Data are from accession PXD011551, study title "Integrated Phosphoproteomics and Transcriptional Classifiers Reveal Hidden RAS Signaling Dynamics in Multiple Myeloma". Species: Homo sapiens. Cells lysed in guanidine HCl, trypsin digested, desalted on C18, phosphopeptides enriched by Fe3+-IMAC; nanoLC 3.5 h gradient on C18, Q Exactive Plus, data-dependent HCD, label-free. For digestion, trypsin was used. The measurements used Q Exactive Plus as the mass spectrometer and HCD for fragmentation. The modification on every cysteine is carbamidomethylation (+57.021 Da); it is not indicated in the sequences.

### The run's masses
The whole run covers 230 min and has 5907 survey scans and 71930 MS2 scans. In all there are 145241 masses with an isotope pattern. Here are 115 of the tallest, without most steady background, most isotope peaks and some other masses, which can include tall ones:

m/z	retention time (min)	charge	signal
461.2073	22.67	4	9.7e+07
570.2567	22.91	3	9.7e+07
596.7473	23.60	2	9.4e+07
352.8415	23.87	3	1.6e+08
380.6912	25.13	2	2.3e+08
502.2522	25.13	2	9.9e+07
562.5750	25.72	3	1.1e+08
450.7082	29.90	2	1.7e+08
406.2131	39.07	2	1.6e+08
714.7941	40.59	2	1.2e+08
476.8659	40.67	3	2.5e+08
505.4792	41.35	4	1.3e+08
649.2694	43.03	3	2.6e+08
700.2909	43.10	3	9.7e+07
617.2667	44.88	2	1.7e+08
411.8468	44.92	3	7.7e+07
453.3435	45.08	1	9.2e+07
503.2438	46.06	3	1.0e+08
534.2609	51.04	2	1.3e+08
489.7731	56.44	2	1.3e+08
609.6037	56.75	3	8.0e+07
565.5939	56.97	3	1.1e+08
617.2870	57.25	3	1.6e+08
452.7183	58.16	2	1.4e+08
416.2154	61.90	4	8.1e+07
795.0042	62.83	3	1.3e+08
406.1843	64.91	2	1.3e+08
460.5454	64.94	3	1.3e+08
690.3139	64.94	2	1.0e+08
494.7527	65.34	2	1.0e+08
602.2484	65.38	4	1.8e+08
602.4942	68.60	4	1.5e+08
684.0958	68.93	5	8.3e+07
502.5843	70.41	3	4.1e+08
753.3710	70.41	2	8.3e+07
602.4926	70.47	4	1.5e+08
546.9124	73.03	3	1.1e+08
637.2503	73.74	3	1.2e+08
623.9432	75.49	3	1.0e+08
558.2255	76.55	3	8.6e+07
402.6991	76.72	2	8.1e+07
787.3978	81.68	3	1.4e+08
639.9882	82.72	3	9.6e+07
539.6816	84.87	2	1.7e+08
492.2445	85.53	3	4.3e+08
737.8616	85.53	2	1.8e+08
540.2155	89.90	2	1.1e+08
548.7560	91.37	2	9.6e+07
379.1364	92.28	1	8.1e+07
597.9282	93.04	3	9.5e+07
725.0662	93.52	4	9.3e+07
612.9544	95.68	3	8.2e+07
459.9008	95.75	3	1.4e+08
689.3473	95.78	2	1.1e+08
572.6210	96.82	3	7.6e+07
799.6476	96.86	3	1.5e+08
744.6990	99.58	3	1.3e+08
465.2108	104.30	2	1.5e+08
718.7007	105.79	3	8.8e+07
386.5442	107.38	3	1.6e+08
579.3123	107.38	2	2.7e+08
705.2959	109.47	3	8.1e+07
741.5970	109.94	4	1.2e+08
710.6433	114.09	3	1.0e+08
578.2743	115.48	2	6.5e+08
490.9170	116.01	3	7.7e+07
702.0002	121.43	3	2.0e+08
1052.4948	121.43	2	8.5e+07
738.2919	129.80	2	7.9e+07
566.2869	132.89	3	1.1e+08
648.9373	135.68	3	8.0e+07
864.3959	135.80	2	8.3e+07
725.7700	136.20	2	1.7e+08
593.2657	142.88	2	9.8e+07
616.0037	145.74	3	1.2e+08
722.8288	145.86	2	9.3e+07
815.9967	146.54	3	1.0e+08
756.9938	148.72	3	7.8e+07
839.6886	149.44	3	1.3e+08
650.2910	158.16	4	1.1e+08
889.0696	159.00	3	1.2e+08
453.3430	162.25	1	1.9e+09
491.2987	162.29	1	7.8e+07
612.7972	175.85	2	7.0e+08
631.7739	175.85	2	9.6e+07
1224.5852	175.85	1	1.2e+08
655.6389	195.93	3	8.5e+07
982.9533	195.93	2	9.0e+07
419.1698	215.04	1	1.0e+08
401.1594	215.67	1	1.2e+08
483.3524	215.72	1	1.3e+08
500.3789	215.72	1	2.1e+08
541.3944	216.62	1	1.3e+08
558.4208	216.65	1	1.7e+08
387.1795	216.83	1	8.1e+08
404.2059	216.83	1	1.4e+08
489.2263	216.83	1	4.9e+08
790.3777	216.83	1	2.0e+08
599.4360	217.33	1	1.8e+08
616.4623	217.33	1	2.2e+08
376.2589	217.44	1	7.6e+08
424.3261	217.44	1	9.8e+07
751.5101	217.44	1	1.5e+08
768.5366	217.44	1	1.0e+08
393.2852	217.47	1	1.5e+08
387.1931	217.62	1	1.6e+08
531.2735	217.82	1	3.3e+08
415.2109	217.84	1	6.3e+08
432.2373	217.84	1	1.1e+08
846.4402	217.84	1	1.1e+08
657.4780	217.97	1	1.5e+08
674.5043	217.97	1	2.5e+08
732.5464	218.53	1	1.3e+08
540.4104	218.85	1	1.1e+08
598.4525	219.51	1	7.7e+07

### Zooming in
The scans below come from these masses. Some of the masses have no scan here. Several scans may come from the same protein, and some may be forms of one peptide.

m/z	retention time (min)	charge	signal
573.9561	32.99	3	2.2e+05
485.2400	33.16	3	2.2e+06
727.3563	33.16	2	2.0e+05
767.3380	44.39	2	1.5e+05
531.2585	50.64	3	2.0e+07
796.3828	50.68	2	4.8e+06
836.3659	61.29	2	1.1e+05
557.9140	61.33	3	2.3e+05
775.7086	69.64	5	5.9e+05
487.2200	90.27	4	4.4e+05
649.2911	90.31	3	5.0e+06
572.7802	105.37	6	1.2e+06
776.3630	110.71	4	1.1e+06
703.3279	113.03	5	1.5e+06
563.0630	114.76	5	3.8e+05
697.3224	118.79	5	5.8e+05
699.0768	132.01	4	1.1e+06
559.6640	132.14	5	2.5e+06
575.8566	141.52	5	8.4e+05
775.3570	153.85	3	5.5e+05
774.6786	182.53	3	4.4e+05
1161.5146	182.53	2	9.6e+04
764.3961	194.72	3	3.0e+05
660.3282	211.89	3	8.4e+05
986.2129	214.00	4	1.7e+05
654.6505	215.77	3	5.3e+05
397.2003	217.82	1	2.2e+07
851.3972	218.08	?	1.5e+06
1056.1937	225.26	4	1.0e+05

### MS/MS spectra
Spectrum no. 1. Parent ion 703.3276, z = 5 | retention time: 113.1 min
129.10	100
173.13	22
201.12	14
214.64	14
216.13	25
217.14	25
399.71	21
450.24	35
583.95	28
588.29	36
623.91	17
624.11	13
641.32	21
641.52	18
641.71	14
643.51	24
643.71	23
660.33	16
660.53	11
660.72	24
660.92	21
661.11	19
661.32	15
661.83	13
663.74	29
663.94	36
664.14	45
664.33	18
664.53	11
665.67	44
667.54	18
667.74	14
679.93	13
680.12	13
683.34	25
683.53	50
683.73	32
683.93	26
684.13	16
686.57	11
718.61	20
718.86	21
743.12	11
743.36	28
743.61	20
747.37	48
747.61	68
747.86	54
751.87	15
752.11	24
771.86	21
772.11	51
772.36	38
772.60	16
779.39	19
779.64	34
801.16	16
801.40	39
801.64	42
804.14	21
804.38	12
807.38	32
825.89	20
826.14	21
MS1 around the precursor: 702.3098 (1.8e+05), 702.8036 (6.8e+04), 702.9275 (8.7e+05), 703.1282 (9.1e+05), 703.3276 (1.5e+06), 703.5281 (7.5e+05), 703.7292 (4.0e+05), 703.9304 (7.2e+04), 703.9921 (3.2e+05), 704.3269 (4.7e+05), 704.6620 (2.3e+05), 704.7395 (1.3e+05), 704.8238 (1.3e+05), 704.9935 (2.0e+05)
Candidate peptides:
  LSKDLDRPES[+79.9663]QS[+79.9663]PKRPPEDFETPSGERPR isolated at M+2 [0.55]
  LS[+79.9663]KDLDRPESQS[+79.9663]PKRPPEDFETPSGERPR isolated at M+2 [0.25]
  LS[+79.9663]KDLDRPES[+79.9663]QSPKRPPEDFETPSGERPR isolated at M+2 [0.05]
Protein: General transcription factor 3C polypeptide 2 (GTF3C2, Q8WUA4)
Annotated peaks, taking the likeliest candidate: 214.64 y3^2; 399.71 y7^2; 450.24 y8^2; 588.29 y10^2; 807.38 y14^2; 665.67 y17^3; 201.12 b2; 173.13 a2; 683.34 prec-H3PO4^5; 683.53 prec-H3PO4^5+i; 683.73 prec-H3PO4^5+2i; 683.93 prec-H3PO4^5+3i

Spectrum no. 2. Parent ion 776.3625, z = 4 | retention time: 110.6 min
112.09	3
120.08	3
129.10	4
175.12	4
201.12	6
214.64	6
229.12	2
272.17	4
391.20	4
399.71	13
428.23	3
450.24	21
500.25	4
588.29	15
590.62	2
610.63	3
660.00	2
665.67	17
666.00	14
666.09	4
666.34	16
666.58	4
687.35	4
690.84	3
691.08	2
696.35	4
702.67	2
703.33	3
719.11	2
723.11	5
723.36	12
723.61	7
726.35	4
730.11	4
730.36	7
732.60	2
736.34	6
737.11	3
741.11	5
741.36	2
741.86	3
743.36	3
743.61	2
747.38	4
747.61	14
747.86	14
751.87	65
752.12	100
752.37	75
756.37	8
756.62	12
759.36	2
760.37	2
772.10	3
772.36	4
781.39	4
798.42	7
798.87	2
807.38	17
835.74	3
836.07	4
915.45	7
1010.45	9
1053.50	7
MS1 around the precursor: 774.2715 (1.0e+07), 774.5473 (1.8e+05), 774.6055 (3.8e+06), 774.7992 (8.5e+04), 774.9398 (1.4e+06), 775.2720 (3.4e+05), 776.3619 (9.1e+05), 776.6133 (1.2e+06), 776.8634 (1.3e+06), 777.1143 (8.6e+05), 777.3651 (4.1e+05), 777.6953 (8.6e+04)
Candidate peptides:
  DLDRPESQS[+79.9663]PKRPPEDFETPSGERPR [0.70]
  DLDRPES[+79.9663]QSPKRPPEDFETPSGERPR [0.15]
Protein: General transcription factor 3C polypeptide 2 (GTF3C2, Q8WUA4)
Annotated peaks, taking the likeliest candidate: 175.12 y1; 272.17 y2; 214.64 y3^2; 798.42 y7; 399.71 y7^2; 450.24 y8^2; 588.29 y10^2; 807.38 y14^2; 590.62 y15^3; 665.67 y17^3; 229.12 b2; 500.25 b4; 726.35 b6; 781.39 y7-NH3; 391.20 y7-NH3^2; 798.87 y14-NH3^2; 1010.45 b9-H3PO4; 696.35 b12-H3PO4^2; 736.34 b12-H2O^2; 915.45 b16-H3PO4^2; 1053.50 b18-H3PO4^2; 201.12 a2; 751.87 prec-H3PO4^4; 772.10 prec-NH3^4; 112.09 imm(R-NH3); 120.08 imm(F); 752.12 prec-H3PO4^4+i; 752.37 prec-H3PO4^4+2i; 772.36 prec-NH3^4+i

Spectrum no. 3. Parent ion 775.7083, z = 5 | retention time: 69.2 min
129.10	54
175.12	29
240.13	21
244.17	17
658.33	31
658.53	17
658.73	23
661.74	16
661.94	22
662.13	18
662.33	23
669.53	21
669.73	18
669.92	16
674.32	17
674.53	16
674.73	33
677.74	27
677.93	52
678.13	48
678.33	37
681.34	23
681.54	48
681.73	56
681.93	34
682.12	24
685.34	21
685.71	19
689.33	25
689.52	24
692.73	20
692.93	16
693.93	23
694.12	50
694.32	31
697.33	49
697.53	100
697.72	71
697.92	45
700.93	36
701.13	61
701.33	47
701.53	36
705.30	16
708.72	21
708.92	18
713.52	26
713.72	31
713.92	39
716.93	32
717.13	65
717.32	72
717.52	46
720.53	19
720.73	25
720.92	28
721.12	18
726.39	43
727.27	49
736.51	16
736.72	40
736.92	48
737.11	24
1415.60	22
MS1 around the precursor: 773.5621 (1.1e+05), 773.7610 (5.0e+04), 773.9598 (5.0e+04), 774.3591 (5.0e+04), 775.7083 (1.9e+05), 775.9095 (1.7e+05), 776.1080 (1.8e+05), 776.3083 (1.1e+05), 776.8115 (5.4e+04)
Candidate peptides: no confident match

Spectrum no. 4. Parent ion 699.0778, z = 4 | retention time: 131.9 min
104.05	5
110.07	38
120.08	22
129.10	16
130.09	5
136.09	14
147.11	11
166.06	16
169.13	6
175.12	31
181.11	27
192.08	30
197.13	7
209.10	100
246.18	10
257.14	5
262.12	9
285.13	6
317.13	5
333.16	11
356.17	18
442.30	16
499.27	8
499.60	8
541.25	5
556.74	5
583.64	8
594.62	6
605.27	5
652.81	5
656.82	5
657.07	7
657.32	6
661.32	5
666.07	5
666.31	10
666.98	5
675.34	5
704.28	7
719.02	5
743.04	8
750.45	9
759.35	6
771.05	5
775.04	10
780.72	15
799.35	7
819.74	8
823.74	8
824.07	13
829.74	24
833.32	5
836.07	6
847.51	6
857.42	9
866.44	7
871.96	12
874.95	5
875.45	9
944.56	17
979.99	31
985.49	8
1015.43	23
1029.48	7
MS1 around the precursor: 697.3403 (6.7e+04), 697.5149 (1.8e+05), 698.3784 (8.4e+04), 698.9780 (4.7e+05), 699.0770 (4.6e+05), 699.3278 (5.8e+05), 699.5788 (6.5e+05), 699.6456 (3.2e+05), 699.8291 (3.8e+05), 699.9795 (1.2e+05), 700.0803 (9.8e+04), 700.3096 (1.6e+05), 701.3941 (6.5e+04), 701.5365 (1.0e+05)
Candidate peptides:
  AHFNAMFQPSS[+79.9663]PTRRPGFSPTSHR [0.60]
  AHFNAMFQPS[+79.9663]SPTRRPGFSPTSHR [0.15]
  AHFNAMFQPSSPT[+79.9663]RRPGFSPTSHR [0.05]
Protein: General transcription factor 3C polypeptide 2 (GTF3C2, Q8WUA4), if the peptide is right
Annotated peaks, taking the likeliest candidate: 175.12 y1; 985.49 y9; 499.27 y13^3; 209.10 b2; 356.17 b3; 541.25 b5; 874.95 y16-H3PO4^2; 181.11 a2; 317.13 NAM internal; 333.16 FNA internal; 104.05 imm(M); 110.07 imm(H); 120.08 imm(F); 499.60 y13^3+i; 875.45 y16-H3PO4^2+i

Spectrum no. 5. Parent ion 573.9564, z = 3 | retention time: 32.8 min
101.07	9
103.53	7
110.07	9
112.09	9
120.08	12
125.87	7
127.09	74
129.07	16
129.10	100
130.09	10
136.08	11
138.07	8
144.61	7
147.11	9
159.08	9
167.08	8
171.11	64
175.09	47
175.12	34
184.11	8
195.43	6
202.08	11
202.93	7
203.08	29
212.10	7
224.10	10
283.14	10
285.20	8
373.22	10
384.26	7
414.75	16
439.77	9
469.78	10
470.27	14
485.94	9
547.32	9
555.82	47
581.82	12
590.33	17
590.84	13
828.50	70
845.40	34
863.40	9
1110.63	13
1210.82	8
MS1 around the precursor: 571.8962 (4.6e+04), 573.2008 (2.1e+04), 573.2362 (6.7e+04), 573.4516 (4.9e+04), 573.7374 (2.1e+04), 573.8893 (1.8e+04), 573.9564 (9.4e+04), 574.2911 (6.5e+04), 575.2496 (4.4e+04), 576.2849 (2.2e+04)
Candidate peptides:
  LGASNS[+79.9663]PGQPNSVKRK [0.75]
Protein: RNA-binding protein 25 (RBM25, P49756), if the peptide is right
Annotated peaks: 147.11 y1; 828.50 y7; 414.75 y7^2; 1110.63 y10; 555.82 y10^2; 171.11 b2; 129.10 y1-H2O; 130.09 y1-NH3; 285.20 y2-H2O; 469.78 y8-H2O^2; 470.27 y8-NH3^2; 590.33 y11-H3PO4^2; 283.14 PGQ internal; 101.07 imm(Q); 112.09 imm(R-NH3)

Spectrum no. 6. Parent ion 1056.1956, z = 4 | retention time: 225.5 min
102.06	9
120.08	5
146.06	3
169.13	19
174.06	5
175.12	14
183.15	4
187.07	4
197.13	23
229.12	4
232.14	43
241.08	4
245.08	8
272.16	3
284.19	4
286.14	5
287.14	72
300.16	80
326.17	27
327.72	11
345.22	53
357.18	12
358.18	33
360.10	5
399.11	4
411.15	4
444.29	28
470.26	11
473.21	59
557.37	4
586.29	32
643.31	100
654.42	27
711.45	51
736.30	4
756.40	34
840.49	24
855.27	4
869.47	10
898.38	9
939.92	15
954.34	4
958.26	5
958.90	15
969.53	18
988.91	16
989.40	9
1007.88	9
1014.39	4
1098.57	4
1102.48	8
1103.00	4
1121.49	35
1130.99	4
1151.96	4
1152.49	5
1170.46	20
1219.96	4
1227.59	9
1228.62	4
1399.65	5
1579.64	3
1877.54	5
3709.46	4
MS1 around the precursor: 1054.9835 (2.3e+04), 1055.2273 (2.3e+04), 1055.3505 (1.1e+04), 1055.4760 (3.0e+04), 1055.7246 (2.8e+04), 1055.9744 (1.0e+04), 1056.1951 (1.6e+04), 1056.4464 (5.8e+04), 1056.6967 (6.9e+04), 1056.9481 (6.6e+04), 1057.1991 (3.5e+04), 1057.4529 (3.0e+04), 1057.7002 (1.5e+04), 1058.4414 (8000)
Candidate peptides:
  MLADLGLIGT[+79.9663]IGEDDEVPVEPES[+79.9663]DS[+79.9663]GDEEEEGPIVLGR [0.30]
Protein: Probable ATP-dependent RNA helicase DDX27 (DDX27, Q96GQ7), if the peptide is right
Annotated peaks: 175.12 y1; 232.14 y2; 345.22 y3; 444.29 y4; 557.37 y5; 654.42 y6; 327.72 y6^2; 711.45 y7; 840.49 y8; 969.53 y9; 1098.57 y10; 988.91 y18-H3PO4^2; 284.19 LGL internal; 286.14 DLG internal; 300.16 LAD internal; 326.17 EVP internal; 357.18 ADLG internal; 360.10 EDD internal; 102.06 imm(E)

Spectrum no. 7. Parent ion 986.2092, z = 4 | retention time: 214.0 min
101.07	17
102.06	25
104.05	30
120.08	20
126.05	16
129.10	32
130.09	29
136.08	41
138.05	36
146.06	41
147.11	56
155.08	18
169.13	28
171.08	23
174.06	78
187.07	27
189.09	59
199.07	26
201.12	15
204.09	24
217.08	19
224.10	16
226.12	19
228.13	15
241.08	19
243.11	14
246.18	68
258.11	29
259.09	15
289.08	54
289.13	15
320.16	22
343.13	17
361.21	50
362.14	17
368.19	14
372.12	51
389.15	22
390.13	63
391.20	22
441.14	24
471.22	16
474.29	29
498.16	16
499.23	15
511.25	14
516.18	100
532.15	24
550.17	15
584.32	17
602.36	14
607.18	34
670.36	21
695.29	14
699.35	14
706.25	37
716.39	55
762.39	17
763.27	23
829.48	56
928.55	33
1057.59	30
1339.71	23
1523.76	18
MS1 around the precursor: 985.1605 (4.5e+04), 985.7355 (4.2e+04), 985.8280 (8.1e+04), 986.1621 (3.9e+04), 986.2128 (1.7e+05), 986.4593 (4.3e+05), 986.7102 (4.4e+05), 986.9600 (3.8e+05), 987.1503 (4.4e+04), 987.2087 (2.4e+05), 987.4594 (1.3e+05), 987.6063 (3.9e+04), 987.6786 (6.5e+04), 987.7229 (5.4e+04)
Candidate peptides:
  [+42.0106]-MDTCGVGYVALGEAGPVGNMTVVDS[+79.9663]PGQEVLNQLDVK [0.98]
Protein: General transcription factor 3C polypeptide 2 (GTF3C2, Q8WUA4)
Annotated peaks: 147.11 y1; 246.18 y2; 361.21 y3; 474.29 y4; 716.39 y6; 829.48 y7; 928.55 y8; 1057.59 y9; 1339.71 y12; 670.36 y12^2; 174.06 b1; 289.08 b2; 390.13 b3; 550.17 b4; 607.18 b5; 706.25 b6; 763.27 b7; 129.10 y1-H2O; 130.09 y1-NH3; 584.32 y10-H2O^2; 1523.76 y14-H3PO4; 762.39 y14-H3PO4^2; 372.12 b3-H2O; 532.15 b4-H2O; 146.06 a1; 362.14 a3; 155.08 GP internal; 187.07 GE internal; 189.09 DT-CO internal; 199.07 DT-H2O internal; 201.12 TV internal; 217.08 DT internal; 226.12 AGP internal; 228.13 LN internal; 243.11 NQ internal; 258.11 QE internal; 320.16 VGY internal; 368.19 PVGN internal; 391.20 GYVA internal; 471.22 NQLD internal; 499.23 PVGNM internal; 511.25 PGQEV internal; 101.07 imm(Q); 102.06 imm(E); 104.05 imm(M); 136.08 imm(Y)

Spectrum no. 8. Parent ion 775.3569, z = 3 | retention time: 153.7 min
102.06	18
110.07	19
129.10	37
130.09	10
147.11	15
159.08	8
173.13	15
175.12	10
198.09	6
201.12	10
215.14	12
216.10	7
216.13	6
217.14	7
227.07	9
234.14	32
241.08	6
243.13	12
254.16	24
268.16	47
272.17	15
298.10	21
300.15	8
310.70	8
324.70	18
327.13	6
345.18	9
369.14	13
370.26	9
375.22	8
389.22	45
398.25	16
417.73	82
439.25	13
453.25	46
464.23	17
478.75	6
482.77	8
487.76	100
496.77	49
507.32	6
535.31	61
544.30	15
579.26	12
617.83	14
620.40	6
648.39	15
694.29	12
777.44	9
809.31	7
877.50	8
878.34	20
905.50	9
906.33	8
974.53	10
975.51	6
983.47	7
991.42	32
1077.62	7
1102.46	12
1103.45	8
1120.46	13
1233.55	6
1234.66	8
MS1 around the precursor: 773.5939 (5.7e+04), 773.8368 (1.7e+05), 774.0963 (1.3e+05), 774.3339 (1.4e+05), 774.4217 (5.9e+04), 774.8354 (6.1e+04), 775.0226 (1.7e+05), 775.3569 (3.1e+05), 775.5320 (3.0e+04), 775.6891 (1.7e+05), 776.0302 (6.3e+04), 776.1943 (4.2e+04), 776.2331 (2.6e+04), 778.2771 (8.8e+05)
Candidate peptides:
  RQLHLEGASLELS[+79.9663]DDDTESK isolated at M+1 [0.90]
Protein: Myosin-10 (MYH10, P35580)
Annotated peaks: 147.11 y1; 234.14 y2; 464.23 y4; 579.26 y5; 694.29 y6; 809.31 y7; 398.25 b3; 535.31 b4; 268.16 b4^2; 648.39 b5; 324.70 b5^2; 777.44 b6; 389.22 b6^2; 417.73 b7^2; 905.50 b8; 453.25 b8^2; 496.77 b9^2; 1234.66 b11; 617.83 b11^2; 129.10 y1-H2O; 130.09 y1-NH3; 216.13 y2-H2O; 345.18 y3-H2O; 878.34 y8-H3PO4; 991.42 y9-H3PO4; 1120.46 y10-H3PO4; 1233.55 y11-H3PO4; 487.76 b9-H2O^2; 544.30 b10-H2O^2; 370.26 a3; 620.40 a5; 877.50 a8; 159.08 AS internal; 173.13 SL-CO internal; 198.09 GAS-H2O internal; 201.12 SL internal; 215.14 LE-CO internal; 216.10 GAS internal; 243.13 LE internal; 300.15 LEG internal; 102.06 imm(E); 110.07 imm(H)

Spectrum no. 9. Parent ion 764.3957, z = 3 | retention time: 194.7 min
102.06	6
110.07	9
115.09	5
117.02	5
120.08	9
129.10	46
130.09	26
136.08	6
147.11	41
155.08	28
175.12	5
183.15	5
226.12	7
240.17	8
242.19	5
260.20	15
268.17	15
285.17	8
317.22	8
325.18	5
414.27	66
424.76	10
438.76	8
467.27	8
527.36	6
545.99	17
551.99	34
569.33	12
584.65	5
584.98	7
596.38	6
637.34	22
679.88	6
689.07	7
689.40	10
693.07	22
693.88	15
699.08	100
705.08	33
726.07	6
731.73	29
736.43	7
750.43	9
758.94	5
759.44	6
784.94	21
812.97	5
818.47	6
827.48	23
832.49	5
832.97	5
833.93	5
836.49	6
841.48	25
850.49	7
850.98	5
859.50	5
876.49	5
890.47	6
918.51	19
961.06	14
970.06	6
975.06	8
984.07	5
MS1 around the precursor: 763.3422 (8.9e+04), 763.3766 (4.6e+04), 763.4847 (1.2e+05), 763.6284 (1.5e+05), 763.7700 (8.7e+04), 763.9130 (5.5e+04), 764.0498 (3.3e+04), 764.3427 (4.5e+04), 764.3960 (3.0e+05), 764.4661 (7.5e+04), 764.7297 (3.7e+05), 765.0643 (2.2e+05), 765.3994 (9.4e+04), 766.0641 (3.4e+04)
Candidate peptides:
  RRQQPPLGPSSS[+79.9663]LLS[+79.9663]LPGLK [0.40]
  RRQQPPLGPSS[+79.9663]SLLS[+79.9663]LPGLK [0.30]
  RRQQPPLGPS[+79.9663]SSLLS[+79.9663]LPGLK [0.25]
Protein: TBC1 domain family member 10B (TBC1D10B, Q4KMP7)
Annotated peaks, taking the likeliest candidate: 147.11 y1; 260.20 y2; 317.22 y3; 414.27 y4; 527.36 y5; 569.33 b4; 285.17 b4^2; 438.76 b7^2; 467.27 b8^2; 129.10 y1-H2O; 130.09 y1-NH3; 242.19 y2-H2O; 596.38 y6-H3PO4; 325.18 b5-NH3^2; 859.50 b7-NH3; 637.34 b12-H3PO4^2; 693.88 b13-H3PO4^2; 750.43 b14-H3PO4^2; 833.93 b15-H3PO4^2; 890.47 b16-H3PO4^2; 731.73 prec-H3PO4^3; 268.17 PLG internal

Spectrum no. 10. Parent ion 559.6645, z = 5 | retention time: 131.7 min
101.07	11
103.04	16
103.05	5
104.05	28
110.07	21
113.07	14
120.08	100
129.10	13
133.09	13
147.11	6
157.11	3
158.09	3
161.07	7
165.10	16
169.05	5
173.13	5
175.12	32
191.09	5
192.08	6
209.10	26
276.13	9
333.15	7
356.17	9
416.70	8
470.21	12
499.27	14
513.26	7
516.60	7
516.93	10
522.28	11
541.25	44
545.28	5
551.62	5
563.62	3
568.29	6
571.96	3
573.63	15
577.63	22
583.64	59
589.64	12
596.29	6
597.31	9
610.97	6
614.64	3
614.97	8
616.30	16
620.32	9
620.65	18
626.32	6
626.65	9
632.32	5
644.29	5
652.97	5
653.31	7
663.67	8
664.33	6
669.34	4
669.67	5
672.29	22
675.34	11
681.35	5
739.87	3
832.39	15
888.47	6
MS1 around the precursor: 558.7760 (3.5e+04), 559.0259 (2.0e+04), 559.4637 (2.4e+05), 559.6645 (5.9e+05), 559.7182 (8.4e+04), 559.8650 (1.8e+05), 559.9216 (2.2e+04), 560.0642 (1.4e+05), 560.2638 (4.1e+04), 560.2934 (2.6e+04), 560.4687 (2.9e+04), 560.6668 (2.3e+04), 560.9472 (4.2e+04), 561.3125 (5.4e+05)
Candidate peptides:
  AHFNAMFQPSS[+79.9663]PTRRPGFSPTSHR isolated at M+1 [0.45]
  AHFNAMFQPSSPTRRPGFS[+79.9663]PTSHR isolated at M+1 [0.30]
  AHFNAMFQPS[+79.9663]SPTRRPGFSPTSHR isolated at M+1 [0.10]
Protein: General transcription factor 3C polypeptide 2 (GTF3C2, Q8WUA4)
Annotated peaks, taking the likeliest candidate: 175.12 y1; 597.31 y5; 499.27 y13^3; 616.30 y16^3; 209.10 b2; 356.17 b3; 470.21 b4; 541.25 b5; 672.29 b6; 157.11 y1-H2O; 158.09 y1-NH3; 739.87 y13-NH3^2; 191.09 b2-H2O; 513.26 a5; 644.29 a6; 276.13 FQ internal; 333.15 FNA internal; 101.07 imm(Q); 104.05 imm(M); 110.07 imm(H); 120.08 imm(F)

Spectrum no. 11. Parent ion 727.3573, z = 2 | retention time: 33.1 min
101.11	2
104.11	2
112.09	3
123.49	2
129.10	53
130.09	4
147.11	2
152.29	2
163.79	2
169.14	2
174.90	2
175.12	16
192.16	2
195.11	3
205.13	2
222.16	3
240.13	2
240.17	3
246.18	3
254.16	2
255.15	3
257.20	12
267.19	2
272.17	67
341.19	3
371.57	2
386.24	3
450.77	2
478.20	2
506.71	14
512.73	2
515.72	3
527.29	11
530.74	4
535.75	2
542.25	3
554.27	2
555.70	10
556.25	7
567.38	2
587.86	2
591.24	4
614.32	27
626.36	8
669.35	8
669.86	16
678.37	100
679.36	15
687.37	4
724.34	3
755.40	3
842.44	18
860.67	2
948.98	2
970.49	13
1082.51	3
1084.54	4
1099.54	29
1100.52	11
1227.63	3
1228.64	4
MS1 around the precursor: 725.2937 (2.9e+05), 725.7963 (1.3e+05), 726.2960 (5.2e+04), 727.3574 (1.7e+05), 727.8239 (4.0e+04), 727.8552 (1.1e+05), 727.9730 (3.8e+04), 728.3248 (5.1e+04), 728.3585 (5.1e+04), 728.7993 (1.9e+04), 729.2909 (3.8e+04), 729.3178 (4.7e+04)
Candidate peptides:
  KKEQSEVSVS[+79.9663]PR [0.95]
Protein: Arginine/serine-rich coiled-coil protein 2 (RSRC2, Q7L4I2)
Annotated peaks: 175.12 y1; 272.17 y2; 724.34 y6; 257.20 b2; 386.24 b3; 254.16 y2-H2O; 255.15 y2-NH3; 341.19 y3-H3PO4; 527.29 y5-H3PO4; 626.36 y6-H3PO4; 755.40 y7-H3PO4; 842.44 y8-H3PO4; 970.49 y9-H3PO4; 1099.54 y10-H3PO4; 1227.63 y11-H3PO4; 614.32 y11-H3PO4^2; 240.17 b2-NH3; 101.11 a1; 678.37 prec-H3PO4^2; 112.09 imm(R-NH3); 1228.64 y11-H3PO4+i

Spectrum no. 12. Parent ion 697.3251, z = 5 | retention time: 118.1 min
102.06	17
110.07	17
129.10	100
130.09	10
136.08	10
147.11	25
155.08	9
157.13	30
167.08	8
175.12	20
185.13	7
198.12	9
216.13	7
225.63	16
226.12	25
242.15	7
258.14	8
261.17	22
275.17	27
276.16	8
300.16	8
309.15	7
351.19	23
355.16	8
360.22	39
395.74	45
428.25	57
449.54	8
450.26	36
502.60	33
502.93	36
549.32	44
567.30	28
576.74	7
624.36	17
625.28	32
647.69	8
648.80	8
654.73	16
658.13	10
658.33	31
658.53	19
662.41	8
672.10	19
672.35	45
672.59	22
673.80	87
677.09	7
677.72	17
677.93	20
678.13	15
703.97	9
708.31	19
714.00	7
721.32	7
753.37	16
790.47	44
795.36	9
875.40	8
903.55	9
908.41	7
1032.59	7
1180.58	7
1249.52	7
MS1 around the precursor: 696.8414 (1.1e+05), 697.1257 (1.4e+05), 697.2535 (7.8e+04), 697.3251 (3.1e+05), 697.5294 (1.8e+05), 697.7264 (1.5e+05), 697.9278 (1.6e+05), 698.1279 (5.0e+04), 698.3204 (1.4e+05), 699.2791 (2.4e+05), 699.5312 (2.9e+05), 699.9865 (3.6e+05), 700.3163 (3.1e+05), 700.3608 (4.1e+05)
Candidate peptides: unknown

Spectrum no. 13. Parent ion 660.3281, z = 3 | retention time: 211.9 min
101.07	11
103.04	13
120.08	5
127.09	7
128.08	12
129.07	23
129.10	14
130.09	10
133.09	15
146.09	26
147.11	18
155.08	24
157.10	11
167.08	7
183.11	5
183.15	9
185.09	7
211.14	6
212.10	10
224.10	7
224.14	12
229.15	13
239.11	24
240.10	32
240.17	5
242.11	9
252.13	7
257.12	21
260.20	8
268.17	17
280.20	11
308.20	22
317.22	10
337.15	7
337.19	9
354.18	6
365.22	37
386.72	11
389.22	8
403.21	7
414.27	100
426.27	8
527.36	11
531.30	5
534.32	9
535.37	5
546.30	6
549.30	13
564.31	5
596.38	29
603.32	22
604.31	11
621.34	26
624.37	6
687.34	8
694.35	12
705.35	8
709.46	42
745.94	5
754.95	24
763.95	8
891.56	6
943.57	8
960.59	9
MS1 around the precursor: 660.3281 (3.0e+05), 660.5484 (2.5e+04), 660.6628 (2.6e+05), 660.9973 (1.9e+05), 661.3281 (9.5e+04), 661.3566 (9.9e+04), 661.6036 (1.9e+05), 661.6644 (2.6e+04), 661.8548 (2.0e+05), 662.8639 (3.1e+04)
Candidate peptides:
  QQPPLGPSS[+79.9663]SLLS[+79.9663]LPGLK [0.45]
  QQPPLGPSSS[+79.9663]LLS[+79.9663]LPGLK [0.35]
  QQPPLGPS[+79.9663]SSLLS[+79.9663]LPGLK [0.15]
Protein: TBC1 domain family member 10B (TBC1D10B, Q4KMP7)
Annotated peaks, taking the likeliest candidate: 147.11 y1; 260.20 y2; 317.22 y3; 414.27 y4; 527.36 y5; 694.35 y6; 257.12 b2; 354.18 b3; 564.31 b5; 621.34 b6; 129.10 y1-H2O; 130.09 y1-NH3; 596.38 y6-H3PO4; 709.46 y7-H3PO4; 239.11 b2-H2O; 240.10 b2-NH3; 337.15 b3-NH3; 546.30 b5-H2O; 603.32 b6-H2O; 604.31 b6-NH3; 101.07 a1; 127.09 GP-CO internal; 155.08 GP internal; 157.10 PS-CO internal; 167.08 PS-H2O internal; 183.15 PL-CO internal; 185.09 PS internal; 211.14 PL internal; 224.10 GPS-H2O internal; 242.11 GPS internal; 268.17 PLG internal; 308.20 PPL internal; 365.22 PPLG internal; 549.30 PPLGPS internal

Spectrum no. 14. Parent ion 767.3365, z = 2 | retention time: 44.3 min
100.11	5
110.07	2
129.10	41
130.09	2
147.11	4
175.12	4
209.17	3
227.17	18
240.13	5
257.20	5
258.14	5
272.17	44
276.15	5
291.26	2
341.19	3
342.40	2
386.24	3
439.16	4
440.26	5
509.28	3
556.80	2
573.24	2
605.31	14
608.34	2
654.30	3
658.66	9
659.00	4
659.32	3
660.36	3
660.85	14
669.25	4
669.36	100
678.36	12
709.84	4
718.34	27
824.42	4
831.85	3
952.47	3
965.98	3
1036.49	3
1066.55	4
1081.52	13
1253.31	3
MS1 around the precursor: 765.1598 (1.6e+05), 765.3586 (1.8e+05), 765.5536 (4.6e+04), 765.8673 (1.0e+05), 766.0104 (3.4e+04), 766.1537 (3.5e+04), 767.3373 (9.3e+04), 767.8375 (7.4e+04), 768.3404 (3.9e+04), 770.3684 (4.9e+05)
Against scan 11, the neutral mass is about 79.96 Da heavier. Recurring here: scan 11's b2, b3, y1 and y2.
Candidate peptides:
  KKEQS[+79.9663]EVSVS[+79.9663]PR [0.50]
  KKEQSEVS[+79.9663]VS[+79.9663]PR [0.45]
Protein: Arginine/serine-rich coiled-coil protein 2 (RSRC2, Q7L4I2)
Annotated peaks, taking the likeliest candidate: 175.12 y1; 272.17 y2; 439.16 y3; 257.20 b2; 386.24 b3; 341.19 y3-H3PO4; 440.26 y4-H3PO4; 654.30 y11-H3PO4^2; 718.34 prec-H3PO4^2

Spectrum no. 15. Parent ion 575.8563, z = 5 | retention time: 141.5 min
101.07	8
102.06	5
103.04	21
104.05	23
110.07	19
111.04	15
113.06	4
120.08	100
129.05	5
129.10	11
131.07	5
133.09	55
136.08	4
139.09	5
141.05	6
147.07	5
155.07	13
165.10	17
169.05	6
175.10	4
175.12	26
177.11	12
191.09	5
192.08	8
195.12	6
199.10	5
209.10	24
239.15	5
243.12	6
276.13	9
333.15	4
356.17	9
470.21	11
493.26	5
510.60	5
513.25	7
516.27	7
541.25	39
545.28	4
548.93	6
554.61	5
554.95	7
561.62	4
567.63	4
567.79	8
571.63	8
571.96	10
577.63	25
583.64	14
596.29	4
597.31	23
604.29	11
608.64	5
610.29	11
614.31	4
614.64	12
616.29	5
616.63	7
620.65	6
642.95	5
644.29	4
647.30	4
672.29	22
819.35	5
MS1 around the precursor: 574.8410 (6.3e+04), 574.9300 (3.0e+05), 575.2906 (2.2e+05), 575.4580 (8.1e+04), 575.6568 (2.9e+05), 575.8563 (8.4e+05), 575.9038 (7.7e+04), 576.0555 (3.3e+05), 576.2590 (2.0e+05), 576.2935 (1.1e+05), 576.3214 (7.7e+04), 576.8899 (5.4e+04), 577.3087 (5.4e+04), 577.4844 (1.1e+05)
Candidate peptides:
  AHFNAMFQPSS[+79.9663]PTRRPGFS[+79.9663]PTSHR isolated at M+2 [0.45]
  AHFNAMFQPS[+79.9663]S[+79.9663]PTRRPGFSPTSHR isolated at M+2 [0.15]
  AHFNAMFQPS[+79.9663]SPTRRPGFS[+79.9663]PTSHR isolated at M+2 [0.10]
  AHFNAMFQPSS[+79.9663]PT[+79.9663]RRPGFSPTSHR isolated at M+2 [0.05]
Protein: General transcription factor 3C polypeptide 2 (GTF3C2, Q8WUA4), if the peptide is right
Annotated peaks, taking the likeliest candidate: 175.12 y1; 597.31 y5; 642.95 y16^3; 209.10 b2; 356.17 b3; 470.21 b4; 541.25 b5; 672.29 b6; 819.35 b7; 191.09 b2-H2O; 513.25 a5; 644.29 a6; 276.13 FQ internal; 333.15 FNA internal; 101.07 imm(Q); 104.05 imm(M); 110.07 imm(H); 120.08 imm(F)

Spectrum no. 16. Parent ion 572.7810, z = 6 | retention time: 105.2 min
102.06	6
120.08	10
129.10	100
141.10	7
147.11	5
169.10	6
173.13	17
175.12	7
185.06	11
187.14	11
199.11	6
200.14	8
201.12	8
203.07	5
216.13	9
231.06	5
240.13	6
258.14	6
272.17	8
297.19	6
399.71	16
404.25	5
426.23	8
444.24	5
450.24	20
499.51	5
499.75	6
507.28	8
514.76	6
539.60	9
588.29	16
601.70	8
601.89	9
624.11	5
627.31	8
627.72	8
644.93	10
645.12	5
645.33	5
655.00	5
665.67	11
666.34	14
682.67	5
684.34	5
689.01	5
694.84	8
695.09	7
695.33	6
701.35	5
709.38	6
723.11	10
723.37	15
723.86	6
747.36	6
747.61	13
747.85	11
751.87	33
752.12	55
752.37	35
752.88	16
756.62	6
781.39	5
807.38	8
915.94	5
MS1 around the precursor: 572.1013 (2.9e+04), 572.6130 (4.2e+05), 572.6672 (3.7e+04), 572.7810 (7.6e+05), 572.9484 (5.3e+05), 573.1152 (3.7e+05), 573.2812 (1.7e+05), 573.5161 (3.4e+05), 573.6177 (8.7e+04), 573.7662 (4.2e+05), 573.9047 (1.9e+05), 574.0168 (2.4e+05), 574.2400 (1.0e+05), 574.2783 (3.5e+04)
Candidate peptides:
  LSKDLDRPESQS[+79.9663]PKRPPEDFETPSGERPR isolated at M+1 [0.65]
  LSKDLDRPES[+79.9663]QSPKRPPEDFETPSGERPR isolated at M+1 [0.20]
Protein: General transcription factor 3C polypeptide 2 (GTF3C2, Q8WUA4)
Annotated peaks, taking the likeliest candidate: 175.12 y1; 272.17 y2; 399.71 y7^2; 450.24 y8^2; 514.76 y9^2; 588.29 y10^2; 807.38 y14^2; 665.67 y17^3; 201.12 b2; 444.24 b4; 684.34 y6-NH3; 781.39 y7-NH3; 173.13 a2; 102.06 imm(E); 120.08 imm(F)

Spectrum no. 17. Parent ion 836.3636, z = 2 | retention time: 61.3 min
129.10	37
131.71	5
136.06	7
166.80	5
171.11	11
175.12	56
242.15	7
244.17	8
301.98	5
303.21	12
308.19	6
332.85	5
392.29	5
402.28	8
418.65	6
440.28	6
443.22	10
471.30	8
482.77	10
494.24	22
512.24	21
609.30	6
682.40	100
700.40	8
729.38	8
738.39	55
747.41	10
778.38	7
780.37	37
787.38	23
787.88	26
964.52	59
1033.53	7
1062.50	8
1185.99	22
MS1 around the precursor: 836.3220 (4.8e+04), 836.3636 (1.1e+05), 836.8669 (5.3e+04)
Candidate peptides:
  LGASNS[+79.9663]PGQPNS[+79.9663]VKR [0.95]
Protein: RNA-binding protein 25 (RBM25, P49756)
Annotated peaks: 175.12 y1; 303.21 y2; 402.28 y3; 780.37 y6; 1062.50 y9; 171.11 b2; 242.15 b3; 443.22 b5; 471.30 y4-H3PO4; 682.40 y6-H3PO4; 964.52 y9-H3PO4; 482.77 y9-H3PO4^2; 512.24 b6-H3PO4; 609.30 b7-H3PO4; 787.38 prec-H3PO4^2; 494.24 PGQPN internal; 787.88 prec-H3PO4^2+i

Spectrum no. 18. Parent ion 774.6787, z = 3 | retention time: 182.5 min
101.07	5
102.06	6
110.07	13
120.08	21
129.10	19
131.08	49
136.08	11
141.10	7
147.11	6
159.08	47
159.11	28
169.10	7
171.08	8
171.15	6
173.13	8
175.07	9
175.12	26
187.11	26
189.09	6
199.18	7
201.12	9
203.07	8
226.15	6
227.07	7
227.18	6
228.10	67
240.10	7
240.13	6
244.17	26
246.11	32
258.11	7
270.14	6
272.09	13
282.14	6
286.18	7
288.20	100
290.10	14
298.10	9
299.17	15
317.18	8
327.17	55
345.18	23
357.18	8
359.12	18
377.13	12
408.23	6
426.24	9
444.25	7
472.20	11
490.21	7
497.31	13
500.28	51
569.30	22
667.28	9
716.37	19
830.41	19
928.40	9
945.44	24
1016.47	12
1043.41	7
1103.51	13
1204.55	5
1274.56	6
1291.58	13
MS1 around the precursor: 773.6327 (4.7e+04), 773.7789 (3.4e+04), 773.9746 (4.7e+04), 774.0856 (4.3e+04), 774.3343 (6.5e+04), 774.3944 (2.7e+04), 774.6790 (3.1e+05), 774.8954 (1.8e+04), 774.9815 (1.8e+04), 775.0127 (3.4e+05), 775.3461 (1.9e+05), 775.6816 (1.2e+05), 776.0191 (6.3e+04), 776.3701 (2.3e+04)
Candidate peptides:
  SASVVSSDSISTSADNFS[+79.9663]PDLR [0.99]
Protein: Phosphatidylinositol-3,5-bisphosphate 3-phosphatase MTMR2 (MTMR2, Q13614)
Annotated peaks: 175.12 y1; 288.20 y2; 500.28 y4; 667.28 y5; 928.40 y7; 1043.41 y8; 159.08 b2; 246.11 b3; 345.18 b4; 569.30 y5-H3PO4; 716.37 y6-H3PO4; 830.41 y7-H3PO4; 945.44 y8-H3PO4; 1016.47 y9-H3PO4; 1204.55 y11-H3PO4; 1291.58 y12-H3PO4; 228.10 b3-H2O; 327.17 b4-H2O; 426.24 b5-H2O; 1103.51 b12-H2O; 131.08 a2; 317.18 a4; 159.11 SV-CO internal; 169.10 SV-H2O internal; 171.08 ST-H2O internal; 173.13 SI-CO internal; 175.07 SS internal; 187.11 SV internal; 189.09 ST internal; 201.12 SI internal; 203.07 SD internal; 272.09 SSD-H2O internal; 286.18 SVV internal; 290.10 SSD internal; 377.13 SSDS internal; 120.08 imm(F)

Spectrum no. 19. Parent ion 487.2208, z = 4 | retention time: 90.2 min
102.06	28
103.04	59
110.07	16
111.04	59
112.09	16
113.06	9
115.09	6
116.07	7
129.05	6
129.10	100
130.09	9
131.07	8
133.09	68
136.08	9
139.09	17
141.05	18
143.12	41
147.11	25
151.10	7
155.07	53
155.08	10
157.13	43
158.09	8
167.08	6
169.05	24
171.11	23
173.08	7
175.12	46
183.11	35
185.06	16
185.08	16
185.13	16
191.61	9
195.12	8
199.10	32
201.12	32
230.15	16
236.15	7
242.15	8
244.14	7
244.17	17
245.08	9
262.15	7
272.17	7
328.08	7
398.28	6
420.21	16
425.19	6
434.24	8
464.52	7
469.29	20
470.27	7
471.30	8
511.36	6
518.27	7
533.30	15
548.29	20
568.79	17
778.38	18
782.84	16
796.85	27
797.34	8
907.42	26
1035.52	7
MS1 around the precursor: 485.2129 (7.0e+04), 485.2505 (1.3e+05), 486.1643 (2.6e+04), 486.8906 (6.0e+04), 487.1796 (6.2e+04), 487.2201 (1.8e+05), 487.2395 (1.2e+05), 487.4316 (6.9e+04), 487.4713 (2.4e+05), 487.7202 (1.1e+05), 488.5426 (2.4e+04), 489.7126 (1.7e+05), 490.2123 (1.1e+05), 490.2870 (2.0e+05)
Candidate peptides:
  VALS[+79.9663]DDETKETENMRK [0.98]
Protein: DNA polymerase delta subunit 3 (POLD3, Q15054)
Annotated peaks: 147.11 y1; 434.24 y3; 548.29 y4; 778.38 y6; 907.42 y7; 1035.52 y8; 518.27 y8^2; 568.79 y9^2; 171.11 b2; 129.10 y1-H2O; 130.09 y1-NH3; 782.84 y13-H3PO4^2; 143.12 a2; 102.06 imm(E); 112.09 imm(R-NH3)

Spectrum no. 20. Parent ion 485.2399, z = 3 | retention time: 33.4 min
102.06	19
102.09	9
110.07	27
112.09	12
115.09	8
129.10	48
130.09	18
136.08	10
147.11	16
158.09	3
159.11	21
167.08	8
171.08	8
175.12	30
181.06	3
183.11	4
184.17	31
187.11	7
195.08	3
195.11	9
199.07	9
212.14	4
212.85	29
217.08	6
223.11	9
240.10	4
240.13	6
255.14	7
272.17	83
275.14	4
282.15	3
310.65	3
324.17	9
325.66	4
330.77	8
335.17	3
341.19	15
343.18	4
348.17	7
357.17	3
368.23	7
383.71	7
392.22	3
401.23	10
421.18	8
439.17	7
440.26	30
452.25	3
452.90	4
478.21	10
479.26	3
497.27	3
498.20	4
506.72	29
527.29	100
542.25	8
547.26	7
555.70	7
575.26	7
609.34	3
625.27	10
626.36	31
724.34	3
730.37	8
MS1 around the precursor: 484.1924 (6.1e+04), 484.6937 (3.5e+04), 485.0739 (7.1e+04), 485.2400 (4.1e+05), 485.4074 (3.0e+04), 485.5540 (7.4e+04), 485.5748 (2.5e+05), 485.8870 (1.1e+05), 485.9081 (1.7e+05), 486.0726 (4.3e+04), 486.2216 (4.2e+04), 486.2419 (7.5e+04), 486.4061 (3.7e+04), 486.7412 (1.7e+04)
The same neutral mass as scan 11, at another charge and at about the same time. The peaks in common include that scan's y1, y2 and y6.
Candidate peptides:
  KKEQSEVSVS[+79.9663]PR [0.99]
Protein: Arginine/serine-rich coiled-coil protein 2 (RSRC2, Q7L4I2)
Annotated peaks: 175.12 y1; 272.17 y2; 439.17 y3; 625.27 y5; 724.34 y6; 129.10 b2^2; 730.37 b6; 158.09 y1-NH3; 255.14 y2-NH3; 341.19 y3-H3PO4; 440.26 y4-H3PO4; 527.29 y5-H3PO4; 626.36 y6-H3PO4; 368.23 b3-H2O; 497.27 b4-NH3; 357.17 b6-NH3^2; 159.11 VS-CO internal; 187.11 VS internal; 199.07 SE-H2O internal; 217.08 SE internal; 102.06 imm(E); 112.09 imm(R-NH3)

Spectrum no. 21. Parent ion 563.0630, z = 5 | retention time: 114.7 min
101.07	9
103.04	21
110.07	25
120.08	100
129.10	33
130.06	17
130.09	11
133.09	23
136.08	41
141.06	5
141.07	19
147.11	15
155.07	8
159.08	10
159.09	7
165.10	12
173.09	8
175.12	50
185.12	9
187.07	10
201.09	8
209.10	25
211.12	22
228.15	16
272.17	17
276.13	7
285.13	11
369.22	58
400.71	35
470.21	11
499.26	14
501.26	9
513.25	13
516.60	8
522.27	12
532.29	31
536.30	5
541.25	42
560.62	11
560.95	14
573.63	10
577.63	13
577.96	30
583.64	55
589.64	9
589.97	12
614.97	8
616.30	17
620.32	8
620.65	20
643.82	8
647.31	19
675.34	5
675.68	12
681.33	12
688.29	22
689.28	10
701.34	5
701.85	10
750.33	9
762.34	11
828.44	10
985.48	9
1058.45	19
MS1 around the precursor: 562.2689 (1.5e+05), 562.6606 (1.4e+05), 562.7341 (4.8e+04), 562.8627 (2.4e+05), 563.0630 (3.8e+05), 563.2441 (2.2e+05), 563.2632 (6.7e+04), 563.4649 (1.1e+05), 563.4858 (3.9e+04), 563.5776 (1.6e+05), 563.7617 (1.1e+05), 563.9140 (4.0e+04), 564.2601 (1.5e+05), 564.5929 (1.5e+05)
Candidate peptides:
  AHFNAM[+15.9949]FQPSS[+79.9663]PTRRPGFSPTSHR isolated at M+2 [0.35]
  AHFNAM[+15.9949]FQPS[+79.9663]SPTRRPGFSPTSHR isolated at M+2 [0.10]
Protein: General transcription factor 3C polypeptide 2 (GTF3C2, Q8WUA4), if the peptide is right
Annotated peaks, taking the likeliest candidate: 175.12 y1; 985.48 y9; 499.26 y13^3; 616.30 y16^3; 209.10 b2; 470.21 b4; 541.25 b5; 688.29 b6; 101.07 imm(Q); 110.07 imm(H); 120.08 imm(F)

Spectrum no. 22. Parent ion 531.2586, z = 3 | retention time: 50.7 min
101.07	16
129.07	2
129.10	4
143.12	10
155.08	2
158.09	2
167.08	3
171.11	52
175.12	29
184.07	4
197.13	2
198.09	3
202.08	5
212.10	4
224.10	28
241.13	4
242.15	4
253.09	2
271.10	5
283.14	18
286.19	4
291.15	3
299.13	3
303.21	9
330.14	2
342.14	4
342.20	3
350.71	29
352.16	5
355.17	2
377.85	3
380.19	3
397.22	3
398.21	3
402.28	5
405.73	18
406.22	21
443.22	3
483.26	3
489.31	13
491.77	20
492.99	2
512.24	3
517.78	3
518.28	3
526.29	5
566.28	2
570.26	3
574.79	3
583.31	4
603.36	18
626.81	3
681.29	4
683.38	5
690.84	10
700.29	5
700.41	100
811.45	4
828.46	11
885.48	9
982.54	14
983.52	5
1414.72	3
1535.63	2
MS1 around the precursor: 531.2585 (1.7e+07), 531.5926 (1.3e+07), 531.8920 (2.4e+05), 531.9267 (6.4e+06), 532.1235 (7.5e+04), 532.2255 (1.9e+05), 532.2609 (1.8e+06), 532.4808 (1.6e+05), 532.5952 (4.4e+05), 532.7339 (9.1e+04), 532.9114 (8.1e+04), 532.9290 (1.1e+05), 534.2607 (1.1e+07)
Against scan 17, this peptide measures about 79.96 Da lighter. Recurring here: that scan's b2, b3, b5, y1, y2 and y3. Shifted by that mass: scan 17's y6 to 700.41, y9 to 982.54.
Candidate peptides:
  LGASNS[+79.9663]PGQPNSVKR [0.99]
Protein: RNA-binding protein 25 (RBM25, P49756)
Annotated peaks: 175.12 y1; 303.21 y2; 402.28 y3; 489.31 y4; 603.36 y5; 700.41 y6; 350.71 y6^2; 828.46 y7; 885.48 y8; 982.54 y9; 491.77 y9^2; 171.11 b2; 242.15 b3; 443.22 b5; 158.09 y1-NH3; 286.19 y2-NH3; 683.38 y6-NH3; 342.20 y6-NH3^2; 811.45 y7-NH3; 405.73 y7-H2O^2; 406.22 y7-NH3^2; 483.26 y9-NH3^2; 526.29 y10-H3PO4^2; 583.31 y11-H3PO4^2; 626.81 y12-H3PO4^2; 690.84 y14-H3PO4^2; 512.24 b6-H3PO4; 143.12 a2; 129.07 GA internal; 155.08 PG internal; 184.07 SN-H2O internal; 202.08 SN internal; 212.10 PN internal; 283.14 PGQ internal; 299.13 PNS internal; 330.14 GASN internal; 380.19 PGQP internal; 101.07 imm(Q)

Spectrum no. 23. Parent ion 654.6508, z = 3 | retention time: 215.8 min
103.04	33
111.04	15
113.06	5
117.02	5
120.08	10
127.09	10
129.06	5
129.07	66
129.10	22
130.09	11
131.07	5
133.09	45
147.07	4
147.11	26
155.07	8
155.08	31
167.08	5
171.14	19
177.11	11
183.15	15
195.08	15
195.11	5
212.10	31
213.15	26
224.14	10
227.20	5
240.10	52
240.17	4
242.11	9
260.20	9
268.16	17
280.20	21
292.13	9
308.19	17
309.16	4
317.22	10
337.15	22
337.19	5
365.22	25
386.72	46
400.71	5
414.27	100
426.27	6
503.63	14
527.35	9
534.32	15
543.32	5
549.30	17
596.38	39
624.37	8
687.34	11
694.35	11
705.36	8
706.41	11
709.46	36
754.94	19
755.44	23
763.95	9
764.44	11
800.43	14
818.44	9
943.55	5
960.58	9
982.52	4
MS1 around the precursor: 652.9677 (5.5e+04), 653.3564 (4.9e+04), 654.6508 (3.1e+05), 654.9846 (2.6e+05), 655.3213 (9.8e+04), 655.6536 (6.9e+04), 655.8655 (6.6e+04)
Candidate peptides:
  [-17.0265]-QQPPLGPS[+79.9663]SSLLS[+79.9663]LPGLK [0.35]
  [-17.0265]-QQPPLGPSS[+79.9663]SLLS[+79.9663]LPGLK [0.35]
  [-17.0265]-QQPPLGPSSS[+79.9663]LLS[+79.9663]LPGLK [0.30]
Protein: TBC1 domain family member 10B (TBC1D10B, Q4KMP7)
Annotated peaks, taking the likeliest candidate: 147.11 y1; 260.20 y2; 317.22 y3; 414.27 y4; 527.35 y5; 694.35 y6; 240.10 b2; 337.15 b3; 129.10 y1-H2O; 130.09 y1-NH3; 596.38 y6-H3PO4; 709.46 y7-H3PO4; 212.10 a2; 309.16 a3; 268.16 PLG internal; 308.19 PPL internal; 365.22 PPLG internal

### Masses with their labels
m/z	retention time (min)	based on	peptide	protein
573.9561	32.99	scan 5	LGASNS[+79.9663]PGQPNSVKRK (uncertain)	RBM25, if the peptide is right
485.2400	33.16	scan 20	KKEQSEVSVS[+79.9663]PR	RSRC2
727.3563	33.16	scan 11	KKEQSEVSVS[+79.9663]PR	RSRC2
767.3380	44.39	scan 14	KKEQS[+79.9663]EVSVS[+79.9663]PR (site uncertain)	RSRC2
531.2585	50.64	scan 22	LGASNS[+79.9663]PGQPNSVKR	RBM25
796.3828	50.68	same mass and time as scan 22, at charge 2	LGASNS[+79.9663]PGQPNSVKR	RBM25
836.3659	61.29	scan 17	LGASNS[+79.9663]PGQPNS[+79.9663]VKR	RBM25
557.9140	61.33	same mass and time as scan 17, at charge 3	LGASNS[+79.9663]PGQPNS[+79.9663]VKR	RBM25
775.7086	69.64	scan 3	unknown	-
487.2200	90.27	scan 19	VALS[+79.9663]DDETKETENMRK	POLD3
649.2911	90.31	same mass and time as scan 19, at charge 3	VALS[+79.9663]DDETKETENMRK	POLD3
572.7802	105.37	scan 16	LSKDLDRPESQS[+79.9663]PKRPPEDFETPSGERPR isolated at M+1 (site uncertain)	GTF3C2
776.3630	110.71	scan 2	DLDRPESQS[+79.9663]PKRPPEDFETPSGERPR (site uncertain)	GTF3C2
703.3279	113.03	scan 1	LSKDLDRPES[+79.9663]QS[+79.9663]PKRPPEDFETPSGERPR isolated at M+2 (site uncertain)	GTF3C2
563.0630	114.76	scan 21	AHFNAM[+15.9949]FQPSS[+79.9663]PTRRPGFSPTSHR isolated at M+2 (only a guess)	GTF3C2, if the peptide is right
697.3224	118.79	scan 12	unknown	-
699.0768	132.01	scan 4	AHFNAMFQPSS[+79.9663]PTRRPGFSPTSHR (uncertain)	GTF3C2, if the peptide is right
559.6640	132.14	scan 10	AHFNAMFQPSS[+79.9663]PTRRPGFSPTSHR isolated at M+1 (site uncertain)	GTF3C2
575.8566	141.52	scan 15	AHFNAMFQPSS[+79.9663]PTRRPGFS[+79.9663]PTSHR isolated at M+2 (only a guess)	GTF3C2, if the peptide is right
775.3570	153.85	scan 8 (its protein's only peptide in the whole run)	RQLHLEGASLELS[+79.9663]DDDTESK isolated at M+1	MYH10 (rests on one peptide)
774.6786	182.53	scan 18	SASVVSSDSISTSADNFS[+79.9663]PDLR	MTMR2
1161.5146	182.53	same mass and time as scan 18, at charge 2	SASVVSSDSISTSADNFS[+79.9663]PDLR	MTMR2
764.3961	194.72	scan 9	RRQQPPLGPSSS[+79.9663]LLS[+79.9663]LPGLK (site uncertain)	TBC1D10B
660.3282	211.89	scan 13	QQPPLGPSS[+79.9663]SLLS[+79.9663]LPGLK (site uncertain)	TBC1D10B
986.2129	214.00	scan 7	[+42.0106]-MDTCGVGYVALGEAGPVGNMTVVDS[+79.9663]PGQEVLNQLDVK	GTF3C2
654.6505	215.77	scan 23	[-17.0265]-QQPPLGPS[+79.9663]SSLLS[+79.9663]LPGLK (site uncertain)	TBC1D10B
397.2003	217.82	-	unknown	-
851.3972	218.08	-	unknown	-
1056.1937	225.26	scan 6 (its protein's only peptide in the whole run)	MLADLGLIGT[+79.9663]IGEDDEVPVEPES[+79.9663]DS[+79.9663]GDEEEEGPIVLGR (only a guess)	DDX27, if the peptide is right (rests on one peptide)

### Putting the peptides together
- Scans 1, 2, 7, 10 and 16: 4 peptides of General transcription factor 3C polypeptide 2 (GTF3C2, Q8WUA4). These scans cover residues 1-37, 156-184 and 883-906 of its 911 residues. Scans 4, 15 and 21 may belong here too.
- Scans 9, 13 and 23: 2 peptides of TBC1 domain family member 10B (TBC1D10B, Q4KMP7). These scans cover residues 647-666 of its 808 residues.